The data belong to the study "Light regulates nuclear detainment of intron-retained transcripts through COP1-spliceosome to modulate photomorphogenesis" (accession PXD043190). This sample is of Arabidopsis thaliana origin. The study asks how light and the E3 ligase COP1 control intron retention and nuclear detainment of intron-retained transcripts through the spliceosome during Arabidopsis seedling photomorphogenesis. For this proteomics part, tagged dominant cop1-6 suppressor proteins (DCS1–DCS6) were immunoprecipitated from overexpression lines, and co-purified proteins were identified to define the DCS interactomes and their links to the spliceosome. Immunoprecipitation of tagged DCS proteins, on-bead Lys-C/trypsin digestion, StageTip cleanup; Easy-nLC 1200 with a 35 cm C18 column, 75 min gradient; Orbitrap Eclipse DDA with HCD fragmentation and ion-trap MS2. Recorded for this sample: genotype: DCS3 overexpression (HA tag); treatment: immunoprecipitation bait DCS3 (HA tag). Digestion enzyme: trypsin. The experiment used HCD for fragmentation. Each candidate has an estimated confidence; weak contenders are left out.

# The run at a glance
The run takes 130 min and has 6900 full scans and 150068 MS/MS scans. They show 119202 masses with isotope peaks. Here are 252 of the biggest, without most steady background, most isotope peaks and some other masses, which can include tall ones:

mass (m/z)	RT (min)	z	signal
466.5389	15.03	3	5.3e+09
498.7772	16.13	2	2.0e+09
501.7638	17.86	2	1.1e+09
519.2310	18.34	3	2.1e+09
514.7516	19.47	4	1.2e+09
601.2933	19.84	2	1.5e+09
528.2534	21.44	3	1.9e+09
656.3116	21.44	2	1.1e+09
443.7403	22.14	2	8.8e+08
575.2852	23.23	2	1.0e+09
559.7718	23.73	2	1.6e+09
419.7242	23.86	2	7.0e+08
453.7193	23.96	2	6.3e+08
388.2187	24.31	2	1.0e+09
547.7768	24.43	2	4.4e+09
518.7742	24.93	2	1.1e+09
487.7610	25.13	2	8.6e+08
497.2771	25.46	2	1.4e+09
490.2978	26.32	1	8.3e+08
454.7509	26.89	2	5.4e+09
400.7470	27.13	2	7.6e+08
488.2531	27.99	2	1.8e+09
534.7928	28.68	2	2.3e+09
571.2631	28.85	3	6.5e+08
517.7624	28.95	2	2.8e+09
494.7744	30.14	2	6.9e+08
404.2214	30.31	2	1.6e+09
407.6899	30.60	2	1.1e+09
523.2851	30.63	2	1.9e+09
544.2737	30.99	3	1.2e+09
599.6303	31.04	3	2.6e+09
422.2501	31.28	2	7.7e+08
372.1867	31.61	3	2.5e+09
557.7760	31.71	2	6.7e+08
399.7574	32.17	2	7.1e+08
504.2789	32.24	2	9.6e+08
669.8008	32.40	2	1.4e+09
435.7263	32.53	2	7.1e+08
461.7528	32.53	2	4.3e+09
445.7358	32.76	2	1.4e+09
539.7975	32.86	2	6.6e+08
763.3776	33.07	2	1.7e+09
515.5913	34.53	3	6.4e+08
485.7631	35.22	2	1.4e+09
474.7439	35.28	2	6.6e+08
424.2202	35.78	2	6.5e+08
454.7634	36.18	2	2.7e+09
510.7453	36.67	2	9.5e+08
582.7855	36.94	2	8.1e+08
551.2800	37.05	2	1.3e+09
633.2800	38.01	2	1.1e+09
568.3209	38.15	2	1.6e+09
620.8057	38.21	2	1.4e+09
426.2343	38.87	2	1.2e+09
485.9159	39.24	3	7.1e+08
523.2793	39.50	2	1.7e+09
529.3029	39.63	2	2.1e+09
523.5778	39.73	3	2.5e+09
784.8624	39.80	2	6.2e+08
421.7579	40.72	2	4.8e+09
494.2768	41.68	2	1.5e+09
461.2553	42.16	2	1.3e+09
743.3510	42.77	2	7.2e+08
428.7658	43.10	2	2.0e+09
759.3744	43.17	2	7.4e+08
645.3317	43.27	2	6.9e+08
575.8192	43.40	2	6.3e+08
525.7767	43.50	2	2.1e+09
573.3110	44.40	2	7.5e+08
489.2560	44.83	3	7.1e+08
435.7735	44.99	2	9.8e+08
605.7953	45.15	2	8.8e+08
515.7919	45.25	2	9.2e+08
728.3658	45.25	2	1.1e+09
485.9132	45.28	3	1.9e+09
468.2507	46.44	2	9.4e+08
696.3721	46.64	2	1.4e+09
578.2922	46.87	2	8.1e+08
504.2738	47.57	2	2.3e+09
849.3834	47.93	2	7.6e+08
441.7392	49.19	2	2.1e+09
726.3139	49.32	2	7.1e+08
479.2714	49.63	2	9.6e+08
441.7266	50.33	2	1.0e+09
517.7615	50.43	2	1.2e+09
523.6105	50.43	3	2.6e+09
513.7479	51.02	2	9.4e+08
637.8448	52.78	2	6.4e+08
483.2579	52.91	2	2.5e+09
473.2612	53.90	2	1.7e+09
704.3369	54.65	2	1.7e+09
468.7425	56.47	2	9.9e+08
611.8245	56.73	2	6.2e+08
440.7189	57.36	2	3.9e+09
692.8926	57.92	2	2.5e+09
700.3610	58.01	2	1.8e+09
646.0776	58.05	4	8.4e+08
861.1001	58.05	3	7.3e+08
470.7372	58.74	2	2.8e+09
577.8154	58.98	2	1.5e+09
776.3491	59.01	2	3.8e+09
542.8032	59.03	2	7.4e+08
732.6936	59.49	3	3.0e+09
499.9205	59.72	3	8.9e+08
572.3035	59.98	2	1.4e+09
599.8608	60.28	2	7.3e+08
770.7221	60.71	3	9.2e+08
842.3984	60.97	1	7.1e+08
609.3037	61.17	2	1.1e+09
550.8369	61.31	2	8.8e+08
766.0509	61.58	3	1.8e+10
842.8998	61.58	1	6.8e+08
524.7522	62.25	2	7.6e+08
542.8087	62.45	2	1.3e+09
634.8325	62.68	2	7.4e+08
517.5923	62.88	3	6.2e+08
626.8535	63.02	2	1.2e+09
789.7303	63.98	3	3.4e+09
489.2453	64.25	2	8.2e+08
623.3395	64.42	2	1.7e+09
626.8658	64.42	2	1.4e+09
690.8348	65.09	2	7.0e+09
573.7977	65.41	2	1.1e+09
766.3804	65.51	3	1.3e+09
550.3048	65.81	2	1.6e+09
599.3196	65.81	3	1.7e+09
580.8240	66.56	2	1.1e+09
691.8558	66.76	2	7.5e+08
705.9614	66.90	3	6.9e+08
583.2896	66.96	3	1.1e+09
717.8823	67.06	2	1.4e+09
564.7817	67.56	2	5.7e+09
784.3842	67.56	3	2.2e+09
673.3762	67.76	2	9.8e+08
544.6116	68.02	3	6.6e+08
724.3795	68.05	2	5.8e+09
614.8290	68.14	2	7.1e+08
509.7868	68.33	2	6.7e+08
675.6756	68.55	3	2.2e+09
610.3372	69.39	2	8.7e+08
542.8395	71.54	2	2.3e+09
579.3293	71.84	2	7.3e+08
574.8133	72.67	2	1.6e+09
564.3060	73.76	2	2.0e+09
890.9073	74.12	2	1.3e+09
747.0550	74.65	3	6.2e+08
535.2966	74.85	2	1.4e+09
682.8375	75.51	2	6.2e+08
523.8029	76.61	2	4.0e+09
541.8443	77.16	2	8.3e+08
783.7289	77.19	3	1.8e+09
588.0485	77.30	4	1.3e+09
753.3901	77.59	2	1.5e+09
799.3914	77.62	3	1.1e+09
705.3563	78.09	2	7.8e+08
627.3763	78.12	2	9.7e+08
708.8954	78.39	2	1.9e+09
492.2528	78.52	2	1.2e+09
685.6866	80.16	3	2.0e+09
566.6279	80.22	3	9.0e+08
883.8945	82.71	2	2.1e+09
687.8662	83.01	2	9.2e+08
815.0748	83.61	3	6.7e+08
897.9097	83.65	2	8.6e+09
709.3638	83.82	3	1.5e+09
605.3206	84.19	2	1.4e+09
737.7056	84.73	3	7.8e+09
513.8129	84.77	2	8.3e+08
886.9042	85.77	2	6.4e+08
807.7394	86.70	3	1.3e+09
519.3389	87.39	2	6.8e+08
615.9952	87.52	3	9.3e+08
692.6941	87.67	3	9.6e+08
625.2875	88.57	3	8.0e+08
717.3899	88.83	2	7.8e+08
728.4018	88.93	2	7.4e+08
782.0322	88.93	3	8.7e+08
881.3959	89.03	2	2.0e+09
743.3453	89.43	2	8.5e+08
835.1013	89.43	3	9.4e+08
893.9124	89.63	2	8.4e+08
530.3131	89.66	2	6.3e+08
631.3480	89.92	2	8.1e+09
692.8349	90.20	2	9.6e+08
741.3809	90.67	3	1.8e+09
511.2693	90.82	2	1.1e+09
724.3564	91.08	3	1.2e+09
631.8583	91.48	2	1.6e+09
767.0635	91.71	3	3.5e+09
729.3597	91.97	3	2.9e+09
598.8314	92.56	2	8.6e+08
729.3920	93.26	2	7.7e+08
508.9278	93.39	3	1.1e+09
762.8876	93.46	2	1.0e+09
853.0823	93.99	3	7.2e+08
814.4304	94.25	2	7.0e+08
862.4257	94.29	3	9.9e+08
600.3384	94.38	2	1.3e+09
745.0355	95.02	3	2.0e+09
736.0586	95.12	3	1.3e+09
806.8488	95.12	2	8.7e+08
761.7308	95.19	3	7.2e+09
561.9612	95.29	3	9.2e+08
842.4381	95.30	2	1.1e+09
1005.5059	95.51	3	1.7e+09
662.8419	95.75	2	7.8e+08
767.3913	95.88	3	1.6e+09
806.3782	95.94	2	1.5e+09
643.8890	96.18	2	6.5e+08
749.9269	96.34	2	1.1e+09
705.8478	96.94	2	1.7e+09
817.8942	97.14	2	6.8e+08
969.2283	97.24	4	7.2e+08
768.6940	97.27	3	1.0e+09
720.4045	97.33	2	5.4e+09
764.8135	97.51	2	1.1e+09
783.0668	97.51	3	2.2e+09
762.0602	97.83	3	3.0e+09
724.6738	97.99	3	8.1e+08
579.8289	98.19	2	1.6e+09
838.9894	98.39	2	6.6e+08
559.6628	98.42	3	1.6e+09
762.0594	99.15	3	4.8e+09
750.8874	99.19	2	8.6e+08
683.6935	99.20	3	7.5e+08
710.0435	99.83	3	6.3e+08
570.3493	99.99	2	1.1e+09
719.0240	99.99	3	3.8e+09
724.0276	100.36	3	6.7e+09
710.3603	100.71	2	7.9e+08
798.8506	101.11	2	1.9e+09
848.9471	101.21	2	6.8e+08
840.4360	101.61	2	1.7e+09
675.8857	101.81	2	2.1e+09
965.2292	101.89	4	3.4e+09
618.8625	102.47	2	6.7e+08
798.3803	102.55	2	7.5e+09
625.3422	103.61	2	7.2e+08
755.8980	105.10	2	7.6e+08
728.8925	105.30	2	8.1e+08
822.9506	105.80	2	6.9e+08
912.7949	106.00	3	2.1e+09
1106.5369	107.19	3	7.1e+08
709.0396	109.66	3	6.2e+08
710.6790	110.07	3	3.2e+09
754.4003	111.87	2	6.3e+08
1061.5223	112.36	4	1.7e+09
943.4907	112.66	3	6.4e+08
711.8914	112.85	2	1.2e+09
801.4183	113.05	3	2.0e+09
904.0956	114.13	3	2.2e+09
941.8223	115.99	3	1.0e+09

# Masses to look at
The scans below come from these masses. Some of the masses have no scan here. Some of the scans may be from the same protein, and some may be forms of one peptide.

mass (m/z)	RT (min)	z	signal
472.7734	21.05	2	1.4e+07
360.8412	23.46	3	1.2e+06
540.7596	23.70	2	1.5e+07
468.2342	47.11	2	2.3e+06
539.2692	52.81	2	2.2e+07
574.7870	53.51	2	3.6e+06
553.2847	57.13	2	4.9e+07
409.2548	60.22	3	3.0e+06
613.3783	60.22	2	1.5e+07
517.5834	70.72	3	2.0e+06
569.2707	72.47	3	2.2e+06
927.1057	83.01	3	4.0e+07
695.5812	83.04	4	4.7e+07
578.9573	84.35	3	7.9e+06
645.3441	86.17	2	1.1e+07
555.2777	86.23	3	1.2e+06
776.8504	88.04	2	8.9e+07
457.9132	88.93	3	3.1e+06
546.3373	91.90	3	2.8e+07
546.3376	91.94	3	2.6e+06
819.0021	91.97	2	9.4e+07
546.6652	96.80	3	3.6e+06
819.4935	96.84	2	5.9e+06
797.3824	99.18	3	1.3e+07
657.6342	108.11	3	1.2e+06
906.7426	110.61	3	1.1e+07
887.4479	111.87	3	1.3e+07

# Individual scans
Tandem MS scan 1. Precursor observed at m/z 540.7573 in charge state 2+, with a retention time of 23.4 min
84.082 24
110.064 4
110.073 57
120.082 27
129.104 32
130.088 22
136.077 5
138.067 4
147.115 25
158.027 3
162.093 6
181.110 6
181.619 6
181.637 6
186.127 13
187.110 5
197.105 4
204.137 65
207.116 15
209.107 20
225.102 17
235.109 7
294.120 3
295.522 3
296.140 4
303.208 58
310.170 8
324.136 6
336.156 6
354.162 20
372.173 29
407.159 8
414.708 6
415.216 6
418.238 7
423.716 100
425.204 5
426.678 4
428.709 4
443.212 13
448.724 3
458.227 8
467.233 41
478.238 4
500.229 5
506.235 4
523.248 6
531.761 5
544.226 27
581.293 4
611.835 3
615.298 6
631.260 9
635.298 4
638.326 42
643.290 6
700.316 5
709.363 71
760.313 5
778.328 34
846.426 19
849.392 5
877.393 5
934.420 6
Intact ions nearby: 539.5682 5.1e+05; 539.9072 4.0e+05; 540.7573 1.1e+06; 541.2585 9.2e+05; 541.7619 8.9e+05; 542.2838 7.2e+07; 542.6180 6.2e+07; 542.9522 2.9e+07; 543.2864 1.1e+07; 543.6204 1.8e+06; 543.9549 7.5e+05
Top candidate: FSHAGYDVGK
Match confidence: secure, 99%
Peak assignments: y1 = 147.115; y2 = 204.137; y3 = 303.208; y4 = 418.238; y6 = 638.326; y7 = 709.363; y8 = 846.426; y8^2+ = 423.716; y9^2+ = 467.233; b2 = 235.109; b3 = 372.173; b4 = 443.212; b5 = 500.229; b7 = 778.328; b8 = 877.393; b9 = 934.420; y1-H2O = 129.104; y1-NH3 = 130.088; y2-H2O = 186.127; y2-NH3 = 187.110; y8-H2O^2+ = 414.708; y9-H2O^2+ = 458.227; b3-H2O = 354.162; b4-H2O = 425.204; b7-H2O = 760.313; a2 = 207.116; a4 = 415.216; prec-H2O^2+ = 531.761; internal HA-CO = 181.110; internal SH-CO = 197.105; internal HA = 209.107; internal SH = 225.102; internal SHA = 296.140; internal AGYD = 407.159; K-NH3 immonium = 84.082; H immonium = 110.073; F immonium = 120.082; Y immonium = 136.077

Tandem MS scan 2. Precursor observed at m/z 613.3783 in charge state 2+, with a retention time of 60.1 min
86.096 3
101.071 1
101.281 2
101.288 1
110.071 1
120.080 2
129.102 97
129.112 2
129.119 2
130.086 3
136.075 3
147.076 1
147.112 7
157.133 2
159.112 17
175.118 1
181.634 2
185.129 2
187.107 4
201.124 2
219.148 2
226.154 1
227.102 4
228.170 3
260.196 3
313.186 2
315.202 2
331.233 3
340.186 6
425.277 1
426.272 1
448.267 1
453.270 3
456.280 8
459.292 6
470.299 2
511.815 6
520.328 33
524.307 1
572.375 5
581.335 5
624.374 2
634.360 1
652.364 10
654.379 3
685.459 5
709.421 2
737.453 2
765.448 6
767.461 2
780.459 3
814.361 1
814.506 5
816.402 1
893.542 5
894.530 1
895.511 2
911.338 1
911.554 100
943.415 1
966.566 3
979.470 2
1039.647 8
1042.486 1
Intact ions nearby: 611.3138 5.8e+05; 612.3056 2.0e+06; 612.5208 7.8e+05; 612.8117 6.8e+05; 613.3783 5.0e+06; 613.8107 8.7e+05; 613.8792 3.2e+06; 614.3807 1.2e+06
Top candidate: SVKPELLQALK
Match confidence: secure, 99%
Peak assignments: y1 = 147.112; y2 = 260.196; y3 = 331.233; y4 = 459.292; y5 = 572.375; y6 = 685.459; y7 = 814.506; y8 = 911.554; y8^2+ = 456.280; y9 = 1039.647; y9^2+ = 520.328; b2 = 187.107; b3 = 315.202; b6 = 654.379; b7 = 767.461; b8^2+ = 448.267; b9 = 966.566; y1-H2O = 129.102; y1-NH3 = 130.086; y8-H2O = 893.542; y8-NH3 = 894.530; y9-NH3^2+ = 511.815; a2 = 159.112; internal AL-CO = 157.133; internal AL = 185.129; internal KP = 226.154; internal PE = 227.102; internal VK = 228.170; internal LQA = 313.186; internal PEL = 340.186; internal LLQA = 426.272; internal PELL = 453.270; internal PELLQA = 652.364; L/I immonium = 86.096; Q immonium = 101.071

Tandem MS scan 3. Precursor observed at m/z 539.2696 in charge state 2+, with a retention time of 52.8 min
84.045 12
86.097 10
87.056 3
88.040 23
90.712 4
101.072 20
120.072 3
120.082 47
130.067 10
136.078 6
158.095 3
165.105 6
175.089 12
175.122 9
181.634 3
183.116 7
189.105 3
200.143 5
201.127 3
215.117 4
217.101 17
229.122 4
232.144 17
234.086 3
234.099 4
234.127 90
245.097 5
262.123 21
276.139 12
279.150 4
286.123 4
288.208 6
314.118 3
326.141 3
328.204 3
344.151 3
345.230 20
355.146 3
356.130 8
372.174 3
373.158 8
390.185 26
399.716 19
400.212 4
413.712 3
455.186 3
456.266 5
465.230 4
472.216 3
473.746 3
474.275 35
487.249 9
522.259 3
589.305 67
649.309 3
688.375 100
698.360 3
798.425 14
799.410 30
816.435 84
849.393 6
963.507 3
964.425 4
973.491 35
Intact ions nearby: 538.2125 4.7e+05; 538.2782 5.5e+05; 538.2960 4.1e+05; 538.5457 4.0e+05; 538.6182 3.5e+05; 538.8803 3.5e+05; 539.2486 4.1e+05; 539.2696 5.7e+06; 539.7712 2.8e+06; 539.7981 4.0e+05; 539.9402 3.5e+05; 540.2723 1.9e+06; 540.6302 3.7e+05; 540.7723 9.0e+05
Top candidate: NFQVDEIGR
Match confidence: secure, 99%
Peak assignments: y1 = 175.122; y2 = 232.144; y3 = 345.230; y4 = 474.275; y5 = 589.305; y6 = 688.375; y7 = 816.435; y8 = 963.507; b2 = 262.123; b3 = 390.185; y1-NH3 = 158.095; y2-NH3 = 215.117; y3-NH3 = 328.204; y4-H2O = 456.266; y7-H2O = 798.425; y7-NH3 = 799.410; y7-H2O^2+ = 399.716; y7-NH3^2+ = 400.212; y8-NH3^2+ = 473.746; b2-NH3 = 245.097; b3-H2O = 372.174; b3-NH3 = 373.158; a1 = 87.056; a2 = 234.127; internal FQ = 276.139; internal VDE-H2O = 326.141; internal VDE = 344.151; E-H2O immonium = 84.045; L/I immonium = 86.097; D immonium = 88.040; Q immonium = 101.072; F immonium = 120.082

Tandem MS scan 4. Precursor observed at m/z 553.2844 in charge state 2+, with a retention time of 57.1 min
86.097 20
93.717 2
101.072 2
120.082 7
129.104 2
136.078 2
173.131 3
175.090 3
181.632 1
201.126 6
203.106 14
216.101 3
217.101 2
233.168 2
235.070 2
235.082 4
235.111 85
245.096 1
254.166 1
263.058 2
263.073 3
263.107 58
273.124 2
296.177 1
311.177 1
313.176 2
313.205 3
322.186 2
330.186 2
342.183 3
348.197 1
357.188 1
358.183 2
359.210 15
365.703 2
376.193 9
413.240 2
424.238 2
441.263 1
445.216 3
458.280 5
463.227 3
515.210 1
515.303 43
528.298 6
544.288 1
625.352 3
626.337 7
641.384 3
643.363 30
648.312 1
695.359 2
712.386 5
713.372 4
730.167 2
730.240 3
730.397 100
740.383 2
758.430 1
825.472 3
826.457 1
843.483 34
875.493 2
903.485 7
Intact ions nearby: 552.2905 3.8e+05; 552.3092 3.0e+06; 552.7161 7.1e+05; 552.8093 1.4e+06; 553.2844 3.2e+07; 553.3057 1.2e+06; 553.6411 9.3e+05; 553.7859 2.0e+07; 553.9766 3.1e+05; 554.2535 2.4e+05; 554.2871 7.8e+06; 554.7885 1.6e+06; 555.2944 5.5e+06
Top candidate: DFLSQGVRPS
Match confidence: secure, 99%
Peak assignments: y2 = 203.106; y3 = 359.210; y4 = 458.280; y5 = 515.303; y6 = 643.363; y6^2+ = 322.186; y7 = 730.397; y7^2+ = 365.703; y8 = 843.483; b2 = 263.107; b3 = 376.193; b4 = 463.227; b6 = 648.312; b8 = 903.485; y3-NH3 = 342.183; y6-H2O = 625.352; y6-NH3 = 626.337; y6-H2O^2+ = 313.176; y7-H2O = 712.386; y7-NH3 = 713.372; y7-NH3^2+ = 357.188; y8-H2O = 825.472; y8-NH3 = 826.457; y8-H2O^2+ = 413.240; b2-H2O = 245.096; b3-H2O = 358.183; b4-H2O = 445.216; a2 = 235.111; a3 = 348.197; a8 = 875.493; prec-H2O^2+ = 544.288; internal LS-CO = 173.131; internal LS = 201.126; internal SQ = 216.101; internal RP = 254.166; internal SQG = 273.124; internal GVR = 313.205; internal QGVR = 441.263; L/I immonium = 86.097; Q immonium = 101.072; F immonium = 120.082

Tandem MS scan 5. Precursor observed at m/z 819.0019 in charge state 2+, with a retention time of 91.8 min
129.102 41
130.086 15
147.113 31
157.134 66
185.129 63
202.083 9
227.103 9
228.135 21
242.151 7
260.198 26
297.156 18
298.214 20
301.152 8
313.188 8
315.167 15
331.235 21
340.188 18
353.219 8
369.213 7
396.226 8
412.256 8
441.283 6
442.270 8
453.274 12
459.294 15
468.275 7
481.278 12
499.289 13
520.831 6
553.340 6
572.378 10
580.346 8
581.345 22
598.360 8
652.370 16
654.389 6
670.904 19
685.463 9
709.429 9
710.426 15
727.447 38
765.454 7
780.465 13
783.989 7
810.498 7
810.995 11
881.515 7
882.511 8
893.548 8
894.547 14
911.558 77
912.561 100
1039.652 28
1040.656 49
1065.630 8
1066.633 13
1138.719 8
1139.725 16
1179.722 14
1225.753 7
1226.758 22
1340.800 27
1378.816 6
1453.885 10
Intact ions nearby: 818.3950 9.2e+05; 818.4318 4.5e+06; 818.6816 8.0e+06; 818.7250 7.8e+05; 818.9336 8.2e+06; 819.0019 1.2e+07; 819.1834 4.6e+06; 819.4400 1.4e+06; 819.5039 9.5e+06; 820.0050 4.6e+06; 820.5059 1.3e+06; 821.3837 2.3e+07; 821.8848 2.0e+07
Against scan 2, the neutral mass is about 411.25 Da heavier. Recurring here: scan 2's y1, y2, y3, y4, y5, y6, y8 and y9. Shifted by that mass: scan 2's b2 to 598.360 (b6 here), b6 to 1065.630 (b10 here), y7 to 1225.753 (y11 here).
Top candidate: AILNSVKPELLQALK
Match confidence: secure, 99%
Peak assignments: y1 = 147.113; y2 = 260.198; y3 = 331.235; y4 = 459.294; y5 = 572.378; y6 = 685.463; y8 = 911.558; y9 = 1039.652; y10 = 1138.719; y11 = 1225.753; b2 = 185.129; b3 = 298.214; b4 = 412.256; b5 = 499.289; b6 = 598.360; b10 = 1065.630; y1-H2O = 129.102; y1-NH3 = 130.086; y4-H2O = 441.283; y4-NH3 = 442.270; y8-H2O = 893.548; b5-H2O = 481.278; b6-H2O = 580.346; b7-NH3 = 709.429; b11-NH3^2+ = 581.345; a2 = 157.134; prec-NH3^2+ = 810.498; internal NS = 202.083; internal PE = 227.103; internal LN = 228.135; internal LQ = 242.151; internal LNS-H2O = 297.156; internal NSV = 301.152; internal LQA = 313.188; internal LNS = 315.167; internal PEL = 340.188; internal PELL = 453.274; internal PELLQA = 652.370; prec-NH3^2+ iso1 = 810.995

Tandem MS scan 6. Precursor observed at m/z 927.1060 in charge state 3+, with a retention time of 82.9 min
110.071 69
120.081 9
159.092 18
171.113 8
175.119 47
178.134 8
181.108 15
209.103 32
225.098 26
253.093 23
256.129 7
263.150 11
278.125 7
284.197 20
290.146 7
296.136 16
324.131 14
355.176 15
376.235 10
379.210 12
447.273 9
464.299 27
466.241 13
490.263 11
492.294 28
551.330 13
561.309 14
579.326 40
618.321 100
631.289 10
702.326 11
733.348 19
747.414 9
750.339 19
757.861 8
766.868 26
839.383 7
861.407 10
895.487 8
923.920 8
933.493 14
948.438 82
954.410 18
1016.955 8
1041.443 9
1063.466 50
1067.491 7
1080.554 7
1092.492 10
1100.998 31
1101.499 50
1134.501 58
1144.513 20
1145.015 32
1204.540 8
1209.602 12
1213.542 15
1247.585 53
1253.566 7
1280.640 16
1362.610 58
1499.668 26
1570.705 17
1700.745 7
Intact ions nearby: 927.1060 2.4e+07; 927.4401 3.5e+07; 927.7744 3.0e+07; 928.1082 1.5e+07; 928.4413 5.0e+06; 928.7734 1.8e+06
Top candidate: IGIAHSPAWFEAHDLADSQDGASIDR
Match confidence: secure, 99%
Peak assignments: y1 = 175.119; y2 = 290.146; y4 = 490.263; y6 = 618.321; y7 = 733.348; y8 = 861.407; y9 = 948.438; y10 = 1063.466; y11 = 1134.501; y12 = 1247.585; y13 = 1362.610; y14 = 1499.668; y14^2+ = 750.339; y15 = 1570.705; y17^2+ = 923.920; y18^2+ = 1016.955; y20^2+ = 1100.998; y21^2+ = 1144.513; b2 = 171.113; b3 = 284.197; b5 = 492.294; b6 = 579.326; b8 = 747.414; b9 = 933.493; b10 = 1080.554; b11 = 1209.602; b12 = 1280.640; b14^2+ = 766.868; y20-NH3^2+ = 1092.492; y22-NH3^2+ = 1204.540; b14-H2O^2+ = 757.861; b21-NH3^2+ = 1101.499; a5 = 464.299; a6 = 551.330; internal AH-CO = 181.108; internal AH = 209.103; internal HS = 225.098; internal HD = 253.093; internal SPA = 256.129; internal AHS-H2O = 278.125; internal AHS = 296.136; internal AHD = 324.131; internal PAW = 355.176; internal GIAH = 379.210; internal PAWFE = 631.289; internal PAWFEA = 702.326; H immonium = 110.071; F immonium = 120.081; W immonium = 159.092; y21^2+ iso1 = 1145.015

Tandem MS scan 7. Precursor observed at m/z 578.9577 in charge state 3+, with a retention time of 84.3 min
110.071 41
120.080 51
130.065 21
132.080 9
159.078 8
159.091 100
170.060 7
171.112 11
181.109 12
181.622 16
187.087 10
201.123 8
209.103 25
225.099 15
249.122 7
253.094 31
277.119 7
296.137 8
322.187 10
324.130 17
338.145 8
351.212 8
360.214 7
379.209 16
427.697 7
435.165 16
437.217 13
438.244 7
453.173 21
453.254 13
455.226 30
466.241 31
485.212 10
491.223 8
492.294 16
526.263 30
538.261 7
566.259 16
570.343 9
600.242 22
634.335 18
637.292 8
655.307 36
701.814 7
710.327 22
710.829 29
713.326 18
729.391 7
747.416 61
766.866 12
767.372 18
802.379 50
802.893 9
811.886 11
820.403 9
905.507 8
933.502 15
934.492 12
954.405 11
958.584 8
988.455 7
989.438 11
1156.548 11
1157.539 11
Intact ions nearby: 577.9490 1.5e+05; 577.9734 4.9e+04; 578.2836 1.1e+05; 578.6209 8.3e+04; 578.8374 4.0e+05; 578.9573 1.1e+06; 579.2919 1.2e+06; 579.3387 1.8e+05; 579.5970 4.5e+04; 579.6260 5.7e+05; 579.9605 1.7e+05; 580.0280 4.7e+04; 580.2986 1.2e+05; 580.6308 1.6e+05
Against scan 6, the neutral mass is about 1044.44 Da lighter. Recurring here: scan 6's b2, b5, b8, b9 and b14^2+. Shifted by that mass: scan 6's y14 to 455.226 (y4 here), y15 to 526.263 (y5 here).
Top candidate: IGIAHSPAWFEAHDLA
Match confidence: secure, 99%
Peak assignments: y4 = 455.226; y5 = 526.263; y6 = 655.307; y7 = 802.379; y8 = 988.455; y10 = 1156.548; b2 = 171.112; b5 = 492.294; b8 = 747.416; b9 = 933.502; b14^2+ = 766.866; y4-H2O = 437.217; y6-H2O = 637.292; a9 = 905.507; internal AH-CO = 181.109; internal AH = 209.103; internal HS = 225.099; internal FE-CO = 249.122; internal HD = 253.094; internal FE = 277.119; internal AHS = 296.137; internal IAH = 322.187; internal AHD = 324.130; internal EAH = 338.145; internal GIAH = 379.209; internal EAHD = 453.173; internal FEAH = 485.212; H immonium = 110.071; F immonium = 120.080; W immonium = 159.091; b14^2+ iso1 = 767.372

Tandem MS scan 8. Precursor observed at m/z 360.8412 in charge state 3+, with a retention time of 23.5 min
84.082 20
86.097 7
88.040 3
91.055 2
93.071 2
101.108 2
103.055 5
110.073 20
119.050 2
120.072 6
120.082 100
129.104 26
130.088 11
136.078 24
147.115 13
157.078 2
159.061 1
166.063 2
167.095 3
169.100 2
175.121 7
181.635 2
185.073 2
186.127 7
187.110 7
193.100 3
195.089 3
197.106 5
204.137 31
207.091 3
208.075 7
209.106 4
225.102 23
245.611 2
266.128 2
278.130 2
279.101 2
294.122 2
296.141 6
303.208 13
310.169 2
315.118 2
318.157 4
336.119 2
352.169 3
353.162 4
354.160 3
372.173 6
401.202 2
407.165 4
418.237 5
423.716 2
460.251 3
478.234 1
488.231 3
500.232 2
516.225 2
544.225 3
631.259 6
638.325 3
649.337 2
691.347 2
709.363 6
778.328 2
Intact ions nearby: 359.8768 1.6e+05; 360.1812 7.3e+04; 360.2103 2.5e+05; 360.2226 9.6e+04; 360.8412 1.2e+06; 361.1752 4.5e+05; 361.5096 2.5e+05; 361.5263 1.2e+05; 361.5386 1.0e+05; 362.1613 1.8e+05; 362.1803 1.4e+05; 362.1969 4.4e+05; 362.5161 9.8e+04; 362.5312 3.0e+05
The same neutral mass as scan 1, at another charge and at about the same time. Shared peaks include scan 1's b7, y1, y2, y3, y4, y6, y7 and y8^2+.
Top candidate: FSHAGYDVGK
Match confidence: secure, 99%
Peak assignments: y1 = 147.115; y2 = 204.137; y3 = 303.208; y4 = 418.237; y6 = 638.325; y7 = 709.363; y8^2+ = 423.716; b3 = 372.173; b5 = 500.232; b7 = 778.328; y1-H2O = 129.104; y1-NH3 = 130.088; y2-H2O = 186.127; y2-NH3 = 187.110; y7-H2O = 691.347; b3-H2O = 354.160; internal SH-CO = 197.106; internal SH-H2O = 207.091; internal HA = 209.106; internal SH = 225.102; internal HAG = 266.128; internal SHA-H2O = 278.130; internal YD = 279.101; internal SHA = 296.141; internal SHAG = 353.162; internal AGYD = 407.165; K-NH3 immonium = 84.082; D immonium = 88.040; K immonium = 101.108; H immonium = 110.073; F immonium = 120.082; Y immonium = 136.078

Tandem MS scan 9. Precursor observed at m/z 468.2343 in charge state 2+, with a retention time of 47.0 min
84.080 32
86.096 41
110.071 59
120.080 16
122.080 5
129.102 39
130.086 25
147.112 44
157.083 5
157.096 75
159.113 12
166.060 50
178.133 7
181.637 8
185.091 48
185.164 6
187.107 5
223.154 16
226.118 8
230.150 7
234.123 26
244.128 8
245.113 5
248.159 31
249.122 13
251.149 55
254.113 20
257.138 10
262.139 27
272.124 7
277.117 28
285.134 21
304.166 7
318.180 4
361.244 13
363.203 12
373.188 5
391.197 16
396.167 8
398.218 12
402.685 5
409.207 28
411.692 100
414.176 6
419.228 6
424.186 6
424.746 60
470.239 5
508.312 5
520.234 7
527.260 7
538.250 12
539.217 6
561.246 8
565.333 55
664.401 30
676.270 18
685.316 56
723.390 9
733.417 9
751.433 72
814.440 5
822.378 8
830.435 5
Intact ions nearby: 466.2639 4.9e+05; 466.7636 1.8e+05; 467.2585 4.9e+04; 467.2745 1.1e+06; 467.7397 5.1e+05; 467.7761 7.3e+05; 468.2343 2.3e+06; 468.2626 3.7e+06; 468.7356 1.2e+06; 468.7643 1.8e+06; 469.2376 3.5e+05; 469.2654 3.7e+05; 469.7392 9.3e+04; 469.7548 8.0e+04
Top candidate: IHFEFDK
Match confidence: secure, 99%
Peak assignments: y1 = 147.112; y2 = 262.139; y3 = 409.207; y4 = 538.250; y5 = 685.316; y6 = 822.378; y6^2+ = 411.692; b2 = 251.149; b3 = 398.218; b4 = 527.260; y1-H2O = 129.102; y1-NH3 = 130.086; y2-H2O = 244.128; y2-NH3 = 245.113; y3-H2O = 391.197; y4-H2O = 520.234; y6-H2O^2+ = 402.685; a2 = 223.154; internal FE-CO = 249.122; internal HF-CO = 257.138; internal FE = 277.117; internal HF = 285.134; internal HFE-H2O = 396.167; internal HFE = 414.176; internal FEF = 424.186; internal FEFD = 539.217; internal HFEF = 561.246; K-NH3 immonium = 84.080; L/I immonium = 86.096; H immonium = 110.071; F immonium = 120.080
Probable co-eluting peptide: SPSVGFITK, 2+, precursor 468.26. Ions: b2 = 185.091; y2 = 248.159; b3 = 272.124; y3 = 361.244; y4 = 508.312; y5 = 565.333; y6 = 664.401; y7 = 751.433

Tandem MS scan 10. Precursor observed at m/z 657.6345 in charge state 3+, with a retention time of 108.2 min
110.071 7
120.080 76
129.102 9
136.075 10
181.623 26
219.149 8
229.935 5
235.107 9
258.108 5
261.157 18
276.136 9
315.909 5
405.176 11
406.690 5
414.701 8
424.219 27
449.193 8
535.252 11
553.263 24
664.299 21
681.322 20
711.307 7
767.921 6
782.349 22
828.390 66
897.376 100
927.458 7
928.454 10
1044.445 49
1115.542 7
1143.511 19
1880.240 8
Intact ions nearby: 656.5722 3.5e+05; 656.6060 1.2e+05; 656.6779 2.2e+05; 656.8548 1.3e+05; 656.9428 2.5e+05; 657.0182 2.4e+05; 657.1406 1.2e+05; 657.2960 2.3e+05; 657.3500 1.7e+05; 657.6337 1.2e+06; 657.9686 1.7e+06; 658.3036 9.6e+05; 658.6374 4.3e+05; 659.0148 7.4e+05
Top candidate: DFREYADFVFQEYGGK
Match confidence: secure, 99%
Peak assignments: y3 = 261.157; y4 = 424.219; y5 = 553.263; y6 = 681.322; y7 = 828.390; y7^2+ = 414.701; y8 = 927.458; b5 = 711.307; b6 = 782.349; b7 = 897.376; b7^2+ = 449.193; b8 = 1044.445; b9 = 1143.511; y1-H2O = 129.102; y5-H2O = 535.252; y6-NH3 = 664.299; a2 = 235.107; internal QE = 258.108; internal FQ = 276.136; internal FQE = 405.176; F immonium = 120.080; Y immonium = 136.075

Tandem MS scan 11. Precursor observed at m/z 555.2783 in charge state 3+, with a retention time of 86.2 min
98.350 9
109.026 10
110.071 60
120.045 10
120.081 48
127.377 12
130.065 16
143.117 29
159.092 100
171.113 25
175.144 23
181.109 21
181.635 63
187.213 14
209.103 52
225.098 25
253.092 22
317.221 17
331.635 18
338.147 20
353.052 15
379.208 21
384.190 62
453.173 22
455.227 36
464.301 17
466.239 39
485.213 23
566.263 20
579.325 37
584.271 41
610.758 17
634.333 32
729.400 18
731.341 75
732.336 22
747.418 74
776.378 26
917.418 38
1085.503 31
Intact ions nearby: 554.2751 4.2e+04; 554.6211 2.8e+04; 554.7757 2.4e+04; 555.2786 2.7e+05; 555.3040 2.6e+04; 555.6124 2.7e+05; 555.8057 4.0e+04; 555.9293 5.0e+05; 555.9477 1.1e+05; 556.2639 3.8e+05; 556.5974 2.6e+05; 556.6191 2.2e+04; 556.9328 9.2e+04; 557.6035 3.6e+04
Compared with scan 7, this peptide measures about 71.04 Da lighter. Recurring here: that scan's b2 and b8. Moved by the same mass: that scan's y4 to 384.190 (y3 here), y5 to 455.227 (y4 here), y6 to 584.271 (y5 here), y7 to 731.341 (y6 here), y8 to 917.418 (y7 here).
Top candidate: IGIAHSPAWFEAHDL
Match confidence: secure, 99%
Peak assignments: y3 = 384.190; y4 = 455.227; y5 = 584.271; y6 = 731.341; y7 = 917.418; y9 = 1085.503; b2 = 171.113; b6 = 579.325; b8 = 747.418; y5-H2O = 566.263; b8-H2O = 729.400; a2 = 143.117; internal AH-CO = 181.109; internal AH = 209.103; internal HS = 225.098; internal HD = 253.092; internal EAH = 338.147; internal GIAH = 379.208; internal EAHD = 453.173; internal FEAH = 485.213; H immonium = 110.071; F immonium = 120.081; W immonium = 159.092

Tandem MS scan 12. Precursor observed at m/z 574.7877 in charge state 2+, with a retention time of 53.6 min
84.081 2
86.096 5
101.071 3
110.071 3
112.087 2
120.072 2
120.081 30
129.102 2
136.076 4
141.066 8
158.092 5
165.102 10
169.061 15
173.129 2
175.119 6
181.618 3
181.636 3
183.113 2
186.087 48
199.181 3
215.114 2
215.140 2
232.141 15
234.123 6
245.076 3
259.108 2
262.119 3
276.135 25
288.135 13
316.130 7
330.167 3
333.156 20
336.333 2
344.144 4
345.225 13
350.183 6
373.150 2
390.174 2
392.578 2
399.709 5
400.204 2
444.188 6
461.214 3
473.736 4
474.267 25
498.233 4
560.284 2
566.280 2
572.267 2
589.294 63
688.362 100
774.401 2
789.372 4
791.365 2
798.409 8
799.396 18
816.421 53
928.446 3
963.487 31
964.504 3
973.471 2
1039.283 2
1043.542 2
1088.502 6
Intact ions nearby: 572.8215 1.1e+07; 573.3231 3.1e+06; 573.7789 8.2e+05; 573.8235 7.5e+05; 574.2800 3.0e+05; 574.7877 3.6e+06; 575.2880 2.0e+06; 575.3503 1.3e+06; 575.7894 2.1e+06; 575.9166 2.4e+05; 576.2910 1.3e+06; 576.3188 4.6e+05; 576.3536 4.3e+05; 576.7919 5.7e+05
Against scan 3, this peptide measures about 71.04 Da heavier. The peaks in common include that scan's y1, y2, y3, y4, y5, y6, y7 and y8. Moved by the same mass: that scan's b2 to 333.156 (b3 here), b3 to 461.214 (b4 here).
Top candidate: ANFQVDEIGR
Match confidence: secure, 99%
Peak assignments: y1 = 175.119; y2 = 232.141; y3 = 345.225; y4 = 474.267; y5 = 589.294; y6 = 688.362; y7 = 816.421; y8 = 963.487; b2 = 186.087; b3 = 333.156; b4 = 461.214; b5 = 560.284; y2-NH3 = 215.114; y5-NH3 = 572.267; y7-H2O = 798.409; y7-NH3 = 799.396; y7-H2O^2+ = 399.709; y7-NH3^2+ = 400.204; y8-NH3^2+ = 473.736; b2-NH3 = 169.061; b3-NH3 = 316.130; b4-NH3 = 444.188; a2 = 158.092; prec-NH3^2+ = 566.280; internal NF-CO = 234.123; internal DE = 245.076; internal NF = 262.119; internal FQ = 276.135; internal VDE = 344.144; internal NFQ = 390.174; L/I immonium = 86.096; Q immonium = 101.071; R-NH3 immonium = 112.087; F immonium = 120.081

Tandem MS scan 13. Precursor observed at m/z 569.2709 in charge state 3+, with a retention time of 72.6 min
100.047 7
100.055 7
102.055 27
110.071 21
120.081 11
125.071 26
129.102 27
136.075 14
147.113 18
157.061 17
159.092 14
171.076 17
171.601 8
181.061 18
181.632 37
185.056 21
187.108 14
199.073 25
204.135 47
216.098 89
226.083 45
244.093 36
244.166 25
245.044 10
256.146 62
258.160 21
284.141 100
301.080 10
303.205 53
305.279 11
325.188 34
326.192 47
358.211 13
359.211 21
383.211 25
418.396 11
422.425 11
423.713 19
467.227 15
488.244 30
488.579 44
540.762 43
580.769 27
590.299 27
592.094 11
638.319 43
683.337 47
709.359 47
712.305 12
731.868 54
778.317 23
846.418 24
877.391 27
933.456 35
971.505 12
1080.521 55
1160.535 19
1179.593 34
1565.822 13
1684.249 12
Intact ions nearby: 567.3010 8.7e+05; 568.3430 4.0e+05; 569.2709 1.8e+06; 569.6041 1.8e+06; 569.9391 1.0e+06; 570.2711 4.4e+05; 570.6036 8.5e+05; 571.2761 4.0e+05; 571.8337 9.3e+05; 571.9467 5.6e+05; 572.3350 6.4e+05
Against scan 8, the neutral mass is about 625.29 Da heavier. Recurring here: that scan's y1, y2, y3, y6, y7 and y8^2+.
Top candidate: NEPWVFSHAGYDVGK
Match confidence: secure, 99%
Peak assignments: y1 = 147.113; y2 = 204.135; y3 = 303.205; y6 = 638.319; y7 = 709.359; y8 = 846.418; y8^2+ = 423.713; y9 = 933.456; y9^2+ = 467.227; y10 = 1080.521; y10^2+ = 540.762; y11 = 1179.593; y11^2+ = 590.299; y12^2+ = 683.337; y13^2+ = 731.868; y13^3+ = 488.244; b2 = 244.093; y1-H2O = 129.102; y2-NH3 = 187.108; b2-H2O = 226.083; a2 = 216.098; internal PW-CO = 256.146; internal PW = 284.141; internal PWV = 383.211; E immonium = 102.055; H immonium = 110.071; F immonium = 120.081; Y immonium = 136.075; W immonium = 159.092; y13^3+ iso1 = 488.579

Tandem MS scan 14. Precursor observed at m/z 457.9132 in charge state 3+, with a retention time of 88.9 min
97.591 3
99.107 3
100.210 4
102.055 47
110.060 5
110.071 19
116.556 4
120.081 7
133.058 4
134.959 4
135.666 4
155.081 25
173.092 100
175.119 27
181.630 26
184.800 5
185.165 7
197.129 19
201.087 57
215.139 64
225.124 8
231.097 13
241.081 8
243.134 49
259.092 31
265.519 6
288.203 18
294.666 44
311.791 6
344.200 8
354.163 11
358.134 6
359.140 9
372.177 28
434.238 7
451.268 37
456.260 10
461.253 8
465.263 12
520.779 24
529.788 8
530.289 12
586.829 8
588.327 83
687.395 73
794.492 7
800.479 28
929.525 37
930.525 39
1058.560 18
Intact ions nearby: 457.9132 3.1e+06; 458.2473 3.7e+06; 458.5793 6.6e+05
Top candidate: AELEEIVHYLR
Match confidence: secure, 99%
Peak assignments: y1 = 175.119; y2 = 288.203; y3 = 451.268; y4 = 588.327; y4^2+ = 294.666; y5 = 687.395; y5^2+ = 344.200; y6 = 800.479; y7 = 929.525; y7^2+ = 465.263; y8 = 1058.560; y8^2+ = 529.788; b2 = 201.087; y3-NH3 = 434.238; y7-H2O^2+ = 456.260; y8-H2O^2+ = 520.779; a2 = 173.092; internal EL-CO = 215.139; internal EL-H2O = 225.124; internal EE-CO = 231.097; internal EE-H2O = 241.081; internal EL = 243.134; internal EE = 259.092; internal ELE-H2O = 354.163; internal ELE = 372.177; E immonium = 102.055; H immonium = 110.071; y7 iso1 = 930.525

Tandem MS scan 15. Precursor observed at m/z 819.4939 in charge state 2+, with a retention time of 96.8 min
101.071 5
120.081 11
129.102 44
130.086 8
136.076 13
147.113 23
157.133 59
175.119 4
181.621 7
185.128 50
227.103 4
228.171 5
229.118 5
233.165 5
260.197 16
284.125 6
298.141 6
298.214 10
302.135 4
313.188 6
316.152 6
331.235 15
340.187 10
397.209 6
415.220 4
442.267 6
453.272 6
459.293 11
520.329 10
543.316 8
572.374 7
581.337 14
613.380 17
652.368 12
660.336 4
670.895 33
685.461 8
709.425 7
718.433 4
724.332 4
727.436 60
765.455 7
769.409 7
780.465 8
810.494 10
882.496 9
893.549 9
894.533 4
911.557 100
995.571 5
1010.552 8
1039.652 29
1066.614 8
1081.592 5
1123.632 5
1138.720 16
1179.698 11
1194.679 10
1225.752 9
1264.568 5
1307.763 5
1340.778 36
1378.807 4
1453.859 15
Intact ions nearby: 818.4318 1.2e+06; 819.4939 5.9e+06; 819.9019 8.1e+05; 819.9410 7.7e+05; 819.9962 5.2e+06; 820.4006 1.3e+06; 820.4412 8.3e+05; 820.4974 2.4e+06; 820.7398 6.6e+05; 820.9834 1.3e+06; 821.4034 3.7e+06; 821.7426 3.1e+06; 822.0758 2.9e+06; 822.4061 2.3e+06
Compared with scan 5, the neutral mass is about 0.98 Da heavier. Recurring here: that scan's y3, y4, y5, y6, y8, y9, y10 and y11. Moved by the same mass: scan 5's b10 to 1066.614.
Top candidate: AILN(deam)SVKPELLQALK
Match confidence: secure, 99%
Peak assignments: y1 = 147.113; y2 = 260.197; y3 = 331.235; y4 = 459.293; y5 = 572.374; y6 = 685.461; y8 = 911.557; y9 = 1039.652; y9^2+ = 520.329; y10 = 1138.720; y11 = 1225.752; y11^2+ = 613.380; y12 = 1340.778; y12^2+ = 670.895; y13 = 1453.859; b2 = 185.128; b3 = 298.214; b7 = 727.436; b10 = 1066.614; b11 = 1179.698; b12 = 1307.763; b13 = 1378.807; y1-H2O = 129.102; y1-NH3 = 130.086; y4-NH3 = 442.267; y8-H2O = 893.549; y8-NH3 = 894.533; y13-H2O^2+ = 718.433; b7-H2O = 709.425; a2 = 157.133; prec-H2O^2+ = 810.494; internal PE = 227.103; internal VK = 228.171; internal LN(deam) = 229.118; internal N(deam)SV-H2O = 284.125; internal LN(deam)S-H2O = 298.141; internal N(deam)SV = 302.135; internal LQA = 313.188; internal LN(deam)S = 316.152; internal PEL = 340.187; internal LN(deam)SV = 415.220; internal PELL = 453.272; internal PELLQA = 652.368; Q immonium = 101.071

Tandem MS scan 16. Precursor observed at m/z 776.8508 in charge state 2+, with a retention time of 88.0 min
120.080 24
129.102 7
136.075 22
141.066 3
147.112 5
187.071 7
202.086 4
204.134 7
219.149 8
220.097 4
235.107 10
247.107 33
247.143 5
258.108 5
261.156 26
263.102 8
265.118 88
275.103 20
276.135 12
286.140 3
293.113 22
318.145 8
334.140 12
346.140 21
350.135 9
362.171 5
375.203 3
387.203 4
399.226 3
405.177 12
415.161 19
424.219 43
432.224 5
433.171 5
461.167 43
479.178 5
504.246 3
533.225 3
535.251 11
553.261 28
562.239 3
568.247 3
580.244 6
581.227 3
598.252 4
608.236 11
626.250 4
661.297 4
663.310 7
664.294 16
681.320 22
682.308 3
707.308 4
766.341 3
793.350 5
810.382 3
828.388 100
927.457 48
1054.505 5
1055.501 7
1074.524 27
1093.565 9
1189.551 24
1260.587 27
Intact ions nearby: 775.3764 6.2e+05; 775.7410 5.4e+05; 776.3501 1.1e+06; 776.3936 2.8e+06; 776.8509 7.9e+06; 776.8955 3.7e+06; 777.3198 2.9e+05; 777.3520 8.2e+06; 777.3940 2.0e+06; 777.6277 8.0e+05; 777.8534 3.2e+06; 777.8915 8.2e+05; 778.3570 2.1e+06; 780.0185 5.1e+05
Relative to scan 10, this peptide measures about 418.19 Da lighter. Shared peaks include that scan's y3, y4, y5, y6, y7 and y8. Moved by the same mass: scan 10's b5 to 293.113 (b2 here), b7 to 479.178 (b4 here), b8 to 626.250 (b5 here).
Top candidate: EYADFVFQEYGGK
Match confidence: secure, 99%
Peak assignments: y1 = 147.112; y2 = 204.134; y3 = 261.156; y4 = 424.219; y5 = 553.261; y6 = 681.320; y7 = 828.388; y8 = 927.457; y9 = 1074.524; y10 = 1189.551; y11 = 1260.587; b2 = 293.113; b4 = 479.178; b5 = 626.250; y1-H2O = 129.102; y5-H2O = 535.251; y6-H2O = 663.310; y6-NH3 = 664.294; y7-H2O = 810.382; b2-H2O = 275.103; b3-H2O = 346.140; b4-H2O = 461.167; b5-H2O = 608.236; b6-H2O = 707.308; a2 = 265.118; a5 = 598.252; internal AD = 187.071; internal FV-CO = 219.149; internal YA = 235.107; internal FV = 247.143; internal QE = 258.108; internal DF = 263.102; internal FQ = 276.135; internal ADF = 334.140; internal YAD = 350.135; internal DFV = 362.171; internal VFQ = 375.203; internal FQE = 405.177; internal VFQE = 504.246; F immonium = 120.080; Y immonium = 136.075

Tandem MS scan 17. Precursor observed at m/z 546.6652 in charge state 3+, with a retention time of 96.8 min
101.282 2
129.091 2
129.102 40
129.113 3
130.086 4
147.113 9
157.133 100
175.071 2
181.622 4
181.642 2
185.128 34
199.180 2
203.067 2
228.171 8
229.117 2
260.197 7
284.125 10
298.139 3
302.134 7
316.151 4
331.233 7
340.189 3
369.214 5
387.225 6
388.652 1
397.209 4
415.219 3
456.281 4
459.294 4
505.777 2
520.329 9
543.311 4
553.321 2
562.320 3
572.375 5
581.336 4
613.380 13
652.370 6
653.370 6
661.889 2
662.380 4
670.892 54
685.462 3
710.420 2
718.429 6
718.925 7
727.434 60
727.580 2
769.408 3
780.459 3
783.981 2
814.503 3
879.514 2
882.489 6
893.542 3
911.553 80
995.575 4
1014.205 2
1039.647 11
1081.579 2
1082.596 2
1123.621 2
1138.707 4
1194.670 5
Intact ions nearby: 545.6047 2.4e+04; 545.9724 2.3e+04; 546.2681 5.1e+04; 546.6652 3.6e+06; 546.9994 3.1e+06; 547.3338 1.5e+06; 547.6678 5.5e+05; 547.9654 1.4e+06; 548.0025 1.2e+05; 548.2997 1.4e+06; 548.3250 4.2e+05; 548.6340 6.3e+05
The same neutral mass as scan 15, in a different charge state and at about the same time. Recurring here: that scan's y5, y6, y8, y9, y9^2+, y10, y11^2+ and y12^2+.
Top candidate: AILN(deam)SVKPELLQALK
Match confidence: secure, 99%
Peak assignments: y1 = 147.113; y2 = 260.197; y3 = 331.233; y4 = 459.294; y5 = 572.375; y6 = 685.462; y7 = 814.503; y8 = 911.553; y8^2+ = 456.281; y9 = 1039.647; y9^2+ = 520.329; y10 = 1138.707; y11^2+ = 613.380; y12^2+ = 670.892; y14^2+ = 783.981; b2 = 185.128; b7 = 727.434; y1-H2O = 129.102; y1-NH3 = 130.086; y8-H2O = 893.542; y12-H2O^2+ = 661.889; y12-NH3^2+ = 662.380; y13-H2O^2+ = 718.429; y13-NH3^2+ = 718.925; b6-H2O = 581.336; a2 = 157.133; internal N(deam)S-CO = 175.071; internal N(deam)S = 203.067; internal VK = 228.171; internal LN(deam) = 229.117; internal N(deam)SV-H2O = 284.125; internal LN(deam)S-H2O = 298.139; internal N(deam)SV = 302.134; internal LN(deam)S = 316.151; internal PEL = 340.189; internal LN(deam)SV = 415.219; internal PELLQA = 652.370

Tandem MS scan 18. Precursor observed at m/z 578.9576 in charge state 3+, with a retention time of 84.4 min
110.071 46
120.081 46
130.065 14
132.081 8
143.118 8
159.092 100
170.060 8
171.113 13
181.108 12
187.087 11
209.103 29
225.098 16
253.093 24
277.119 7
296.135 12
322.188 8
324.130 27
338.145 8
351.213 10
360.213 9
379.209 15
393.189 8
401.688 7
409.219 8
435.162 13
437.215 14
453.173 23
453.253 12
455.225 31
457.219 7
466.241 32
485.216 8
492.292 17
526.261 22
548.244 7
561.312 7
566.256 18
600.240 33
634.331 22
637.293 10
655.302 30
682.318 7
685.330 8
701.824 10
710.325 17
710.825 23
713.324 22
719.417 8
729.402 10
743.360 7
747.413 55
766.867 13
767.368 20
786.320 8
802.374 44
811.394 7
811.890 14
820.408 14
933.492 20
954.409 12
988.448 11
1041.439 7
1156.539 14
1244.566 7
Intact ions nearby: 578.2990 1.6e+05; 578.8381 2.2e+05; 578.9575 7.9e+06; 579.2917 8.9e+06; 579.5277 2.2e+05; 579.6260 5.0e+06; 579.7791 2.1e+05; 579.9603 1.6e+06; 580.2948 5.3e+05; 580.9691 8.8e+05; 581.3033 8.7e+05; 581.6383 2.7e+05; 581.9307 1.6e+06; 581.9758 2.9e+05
The same precursor as scan 7 and at about the same time. Shared peaks include that scan's b9, b14^2+, y4, y5, y6, y7, y8 and y10.
Top candidate: IGIAHSPAWFEAHDLA
Match confidence: secure, 99%
Peak assignments: y4 = 455.225; y5 = 526.261; y6 = 655.302; y7 = 802.374; y7^2+ = 401.688; y8 = 988.448; y10 = 1156.539; y15^2+ = 811.394; b2 = 171.113; b5 = 492.292; b8 = 747.413; b9 = 933.492; b14^2+ = 766.867; y4-H2O = 437.215; y6-H2O = 637.293; b6-H2O = 561.312; b8-H2O = 729.402; a2 = 143.118; a8 = 719.417; internal AH-CO = 181.108; internal AH = 209.103; internal HS = 225.098; internal HD = 253.093; internal FE = 277.119; internal AHS = 296.135; internal IAH = 322.188; internal AHD = 324.130; internal EAH = 338.145; internal GIAH = 379.209; internal AHSP = 393.189; internal IAHS = 409.219; internal EAHD = 453.173; internal FEAH = 485.216; H immonium = 110.071; F immonium = 120.081; W immonium = 159.092; b14^2+ iso1 = 767.368

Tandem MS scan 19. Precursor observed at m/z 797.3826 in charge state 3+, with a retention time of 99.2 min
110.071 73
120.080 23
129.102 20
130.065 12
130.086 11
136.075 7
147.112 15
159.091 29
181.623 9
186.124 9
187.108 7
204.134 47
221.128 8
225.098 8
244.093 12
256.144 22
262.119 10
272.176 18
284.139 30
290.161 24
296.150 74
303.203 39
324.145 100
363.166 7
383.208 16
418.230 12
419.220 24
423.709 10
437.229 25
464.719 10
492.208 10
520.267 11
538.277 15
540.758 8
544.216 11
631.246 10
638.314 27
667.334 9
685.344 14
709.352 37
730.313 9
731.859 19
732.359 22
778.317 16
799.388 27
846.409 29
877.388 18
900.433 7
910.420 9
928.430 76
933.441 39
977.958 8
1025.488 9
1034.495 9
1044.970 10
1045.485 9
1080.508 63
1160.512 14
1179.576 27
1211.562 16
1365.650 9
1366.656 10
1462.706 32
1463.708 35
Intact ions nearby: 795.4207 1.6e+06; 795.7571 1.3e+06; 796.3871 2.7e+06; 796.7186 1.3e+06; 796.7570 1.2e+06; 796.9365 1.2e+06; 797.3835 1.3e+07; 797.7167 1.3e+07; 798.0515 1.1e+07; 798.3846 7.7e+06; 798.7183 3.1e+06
Compared with scan 13, this peptide measures about 684.34 Da heavier. The peaks in common include that scan's y7, y8, y8^2+, y9, y10, y10^2+, y11 and y13^2+. Moved by the same mass: that scan's b2 to 928.430 (b7 here).
Top candidate: HWITFNEPWVFSHAGYDVGK
Match confidence: secure, 99%
Peak assignments: y1 = 147.112; y2 = 204.134; y3 = 303.203; y4 = 418.230; y6 = 638.314; y7 = 709.352; y8 = 846.409; y8^2+ = 423.709; y9 = 933.441; y10 = 1080.508; y10^2+ = 540.758; y11 = 1179.576; y12 = 1365.650; y13 = 1462.706; y13^2+ = 731.859; b2 = 324.145; b3 = 437.229; b4 = 538.277; b5 = 685.344; b6 = 799.388; b7 = 928.430; b7^2+ = 464.719; b8 = 1025.488; b9 = 1211.562; y1-H2O = 129.102; y1-NH3 = 130.086; y2-H2O = 186.124; y2-NH3 = 187.108; b3-H2O = 419.220; b4-H2O = 520.267; b5-H2O = 667.334; b7-H2O = 910.420; b16-H2O^2+ = 977.958; a2 = 296.150; a7 = 900.433; internal SH = 225.098; internal NE = 244.093; internal PW-CO = 256.144; internal FN = 262.119; internal PW = 284.139; internal TFN = 363.166; internal PWV = 383.208; internal TFNE = 492.208; H immonium = 110.071; F immonium = 120.080; Y immonium = 136.075; W immonium = 159.091; y13^2+ iso1 = 732.359; y12 iso1 = 1366.656; y13 iso1 = 1463.708

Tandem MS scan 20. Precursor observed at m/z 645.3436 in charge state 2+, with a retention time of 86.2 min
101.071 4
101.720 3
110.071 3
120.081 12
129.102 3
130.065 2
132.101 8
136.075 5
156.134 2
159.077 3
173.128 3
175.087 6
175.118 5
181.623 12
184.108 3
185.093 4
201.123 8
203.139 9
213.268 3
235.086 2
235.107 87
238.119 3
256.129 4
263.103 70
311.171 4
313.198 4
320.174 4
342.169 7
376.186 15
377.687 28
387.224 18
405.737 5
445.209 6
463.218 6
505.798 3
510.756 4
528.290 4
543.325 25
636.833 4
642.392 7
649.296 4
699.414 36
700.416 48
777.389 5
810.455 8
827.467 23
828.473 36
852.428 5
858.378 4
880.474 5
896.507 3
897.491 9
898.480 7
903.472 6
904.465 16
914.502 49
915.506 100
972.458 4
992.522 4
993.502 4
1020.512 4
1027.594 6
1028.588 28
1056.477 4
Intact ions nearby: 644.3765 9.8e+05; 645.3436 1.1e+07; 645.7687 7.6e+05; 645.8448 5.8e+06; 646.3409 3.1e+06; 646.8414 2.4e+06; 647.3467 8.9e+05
Compared with scan 4, the neutral mass is about 184.12 Da heavier. Recurring here: that scan's b2, b3, b4 and b8. Moved by the same mass: scan 4's y2 to 387.224 (y4 here), y3 to 543.325 (y5 here), y4 to 642.392 (y6 here), y5 to 699.414 (y7 here), y6 to 827.467 (y8 here).
Top candidate: DFLSQGVRPSAL
Match confidence: secure, 99%
Peak assignments: y1 = 132.101; y2 = 203.139; y4 = 387.224; y5 = 543.325; y6 = 642.392; y7 = 699.414; y8 = 827.467; y9 = 914.502; y10 = 1027.594; b2 = 263.103; b3 = 376.186; b4 = 463.218; b8 = 903.472; y8-NH3 = 810.455; b4-H2O = 445.209; a2 = 235.107; prec-NH3^2+ = 636.833; internal SA = 159.077; internal LS-CO = 173.128; internal PS = 185.093; internal LS = 201.123; internal PSA-H2O = 238.119; internal PSA = 256.129; internal GVR = 313.198; Q immonium = 101.071; F immonium = 120.081

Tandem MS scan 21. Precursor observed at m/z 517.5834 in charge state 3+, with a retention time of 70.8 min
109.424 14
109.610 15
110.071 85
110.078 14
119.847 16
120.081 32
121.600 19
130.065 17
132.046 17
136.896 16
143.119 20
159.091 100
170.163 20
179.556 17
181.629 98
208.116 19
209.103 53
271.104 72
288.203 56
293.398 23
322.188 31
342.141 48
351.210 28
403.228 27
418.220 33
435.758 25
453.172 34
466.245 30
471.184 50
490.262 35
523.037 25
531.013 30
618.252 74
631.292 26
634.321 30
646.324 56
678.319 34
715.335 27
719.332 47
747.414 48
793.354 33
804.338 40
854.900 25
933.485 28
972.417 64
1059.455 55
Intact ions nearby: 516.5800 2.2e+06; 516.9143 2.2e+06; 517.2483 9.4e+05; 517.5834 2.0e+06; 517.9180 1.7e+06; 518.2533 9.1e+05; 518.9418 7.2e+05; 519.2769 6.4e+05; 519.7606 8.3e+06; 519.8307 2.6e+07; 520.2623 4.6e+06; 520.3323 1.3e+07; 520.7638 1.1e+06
Against scan 11, this peptide measures about 113.08 Da lighter. Shared peaks include that scan's b8. Moved by the same mass: that scan's y3 to 271.104 (y2 here), y4 to 342.141 (y3 here), y5 to 471.184 (y4 here), y6 to 618.252 (y5 here), y7 to 804.338 (y6 here).
Top candidate: IGIAHSPAWFEAHD
Match confidence: secure, 99%
Peak assignments: y2 = 271.104; y3 = 342.141; y4 = 471.184; y5 = 618.252; y6 = 804.338; y8 = 972.417; y9 = 1059.455; y13^2+ = 719.332; b8 = 747.414; y4-H2O = 453.172; a2 = 143.119; internal AH = 209.103; internal IAH = 322.188; internal PAWFE = 631.292; H immonium = 110.071; F immonium = 120.081; W immonium = 159.091

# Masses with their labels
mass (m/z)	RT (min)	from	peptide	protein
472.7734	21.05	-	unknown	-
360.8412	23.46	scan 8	FSHAGYDVGK	BGLU23
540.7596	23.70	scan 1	FSHAGYDVGK	BGLU23
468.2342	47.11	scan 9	IHFEFDK	ndhI
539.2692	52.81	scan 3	NFQVDEIGR	ATPA
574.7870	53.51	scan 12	ANFQVDEIGR	ATPA
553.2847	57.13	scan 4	DFLSQGVRPS	BGLU23
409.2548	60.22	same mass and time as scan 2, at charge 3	SVKPELLQALK	ATPA
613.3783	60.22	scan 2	SVKPELLQALK	ATPA
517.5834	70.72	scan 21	IGIAHSPAWFEAHD	BGLU23
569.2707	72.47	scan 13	NEPWVFSHAGYDVGK	BGLU23
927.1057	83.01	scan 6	IGIAHSPAWFEAHDLADSQDGASIDR	BGLU23
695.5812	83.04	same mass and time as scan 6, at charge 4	IGIAHSPAWFEAHDLADSQDGASIDR	BGLU23
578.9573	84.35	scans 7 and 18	IGIAHSPAWFEAHDLA	BGLU23
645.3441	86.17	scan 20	DFLSQGVRPSAL	BGLU23
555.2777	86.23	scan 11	IGIAHSPAWFEAHDL	BGLU23
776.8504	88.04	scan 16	EYADFVFQEYGGK	BGLU23
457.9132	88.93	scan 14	AELEEIVHYLR	FTSH4
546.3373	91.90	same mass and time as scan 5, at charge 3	AILNSVKPELLQALK	ATPA
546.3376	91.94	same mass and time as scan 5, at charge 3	AILNSVKPELLQALK	ATPA
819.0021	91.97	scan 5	AILNSVKPELLQALK	ATPA
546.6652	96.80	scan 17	AILN(deam)SVKPELLQALK	ATPA
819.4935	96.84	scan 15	AILN(deam)SVKPELLQALK	ATPA
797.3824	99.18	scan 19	HWITFNEPWVFSHAGYDVGK	BGLU23
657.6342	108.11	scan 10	DFREYADFVFQEYGGK	BGLU23
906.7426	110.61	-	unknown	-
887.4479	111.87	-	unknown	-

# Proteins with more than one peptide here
- Scans 1, 4, 6, 7, 8, 10, 11, 13, 16, 18, 19, 20 and 21: 11 peptides of Beta-glucosidase 23 (BGLU23, Q9SR37). These scans cover residues 179-194, 197-216, 268-293 and 508-519 of its 524 residues.
- Scans 2, 3, 5, 12, 15 and 17: 4 peptides of ATP synthase subunit alpha, mitochondrial (ATPA, P92549). These scans cover residues 23-32 and 470-484 of its 507 residues.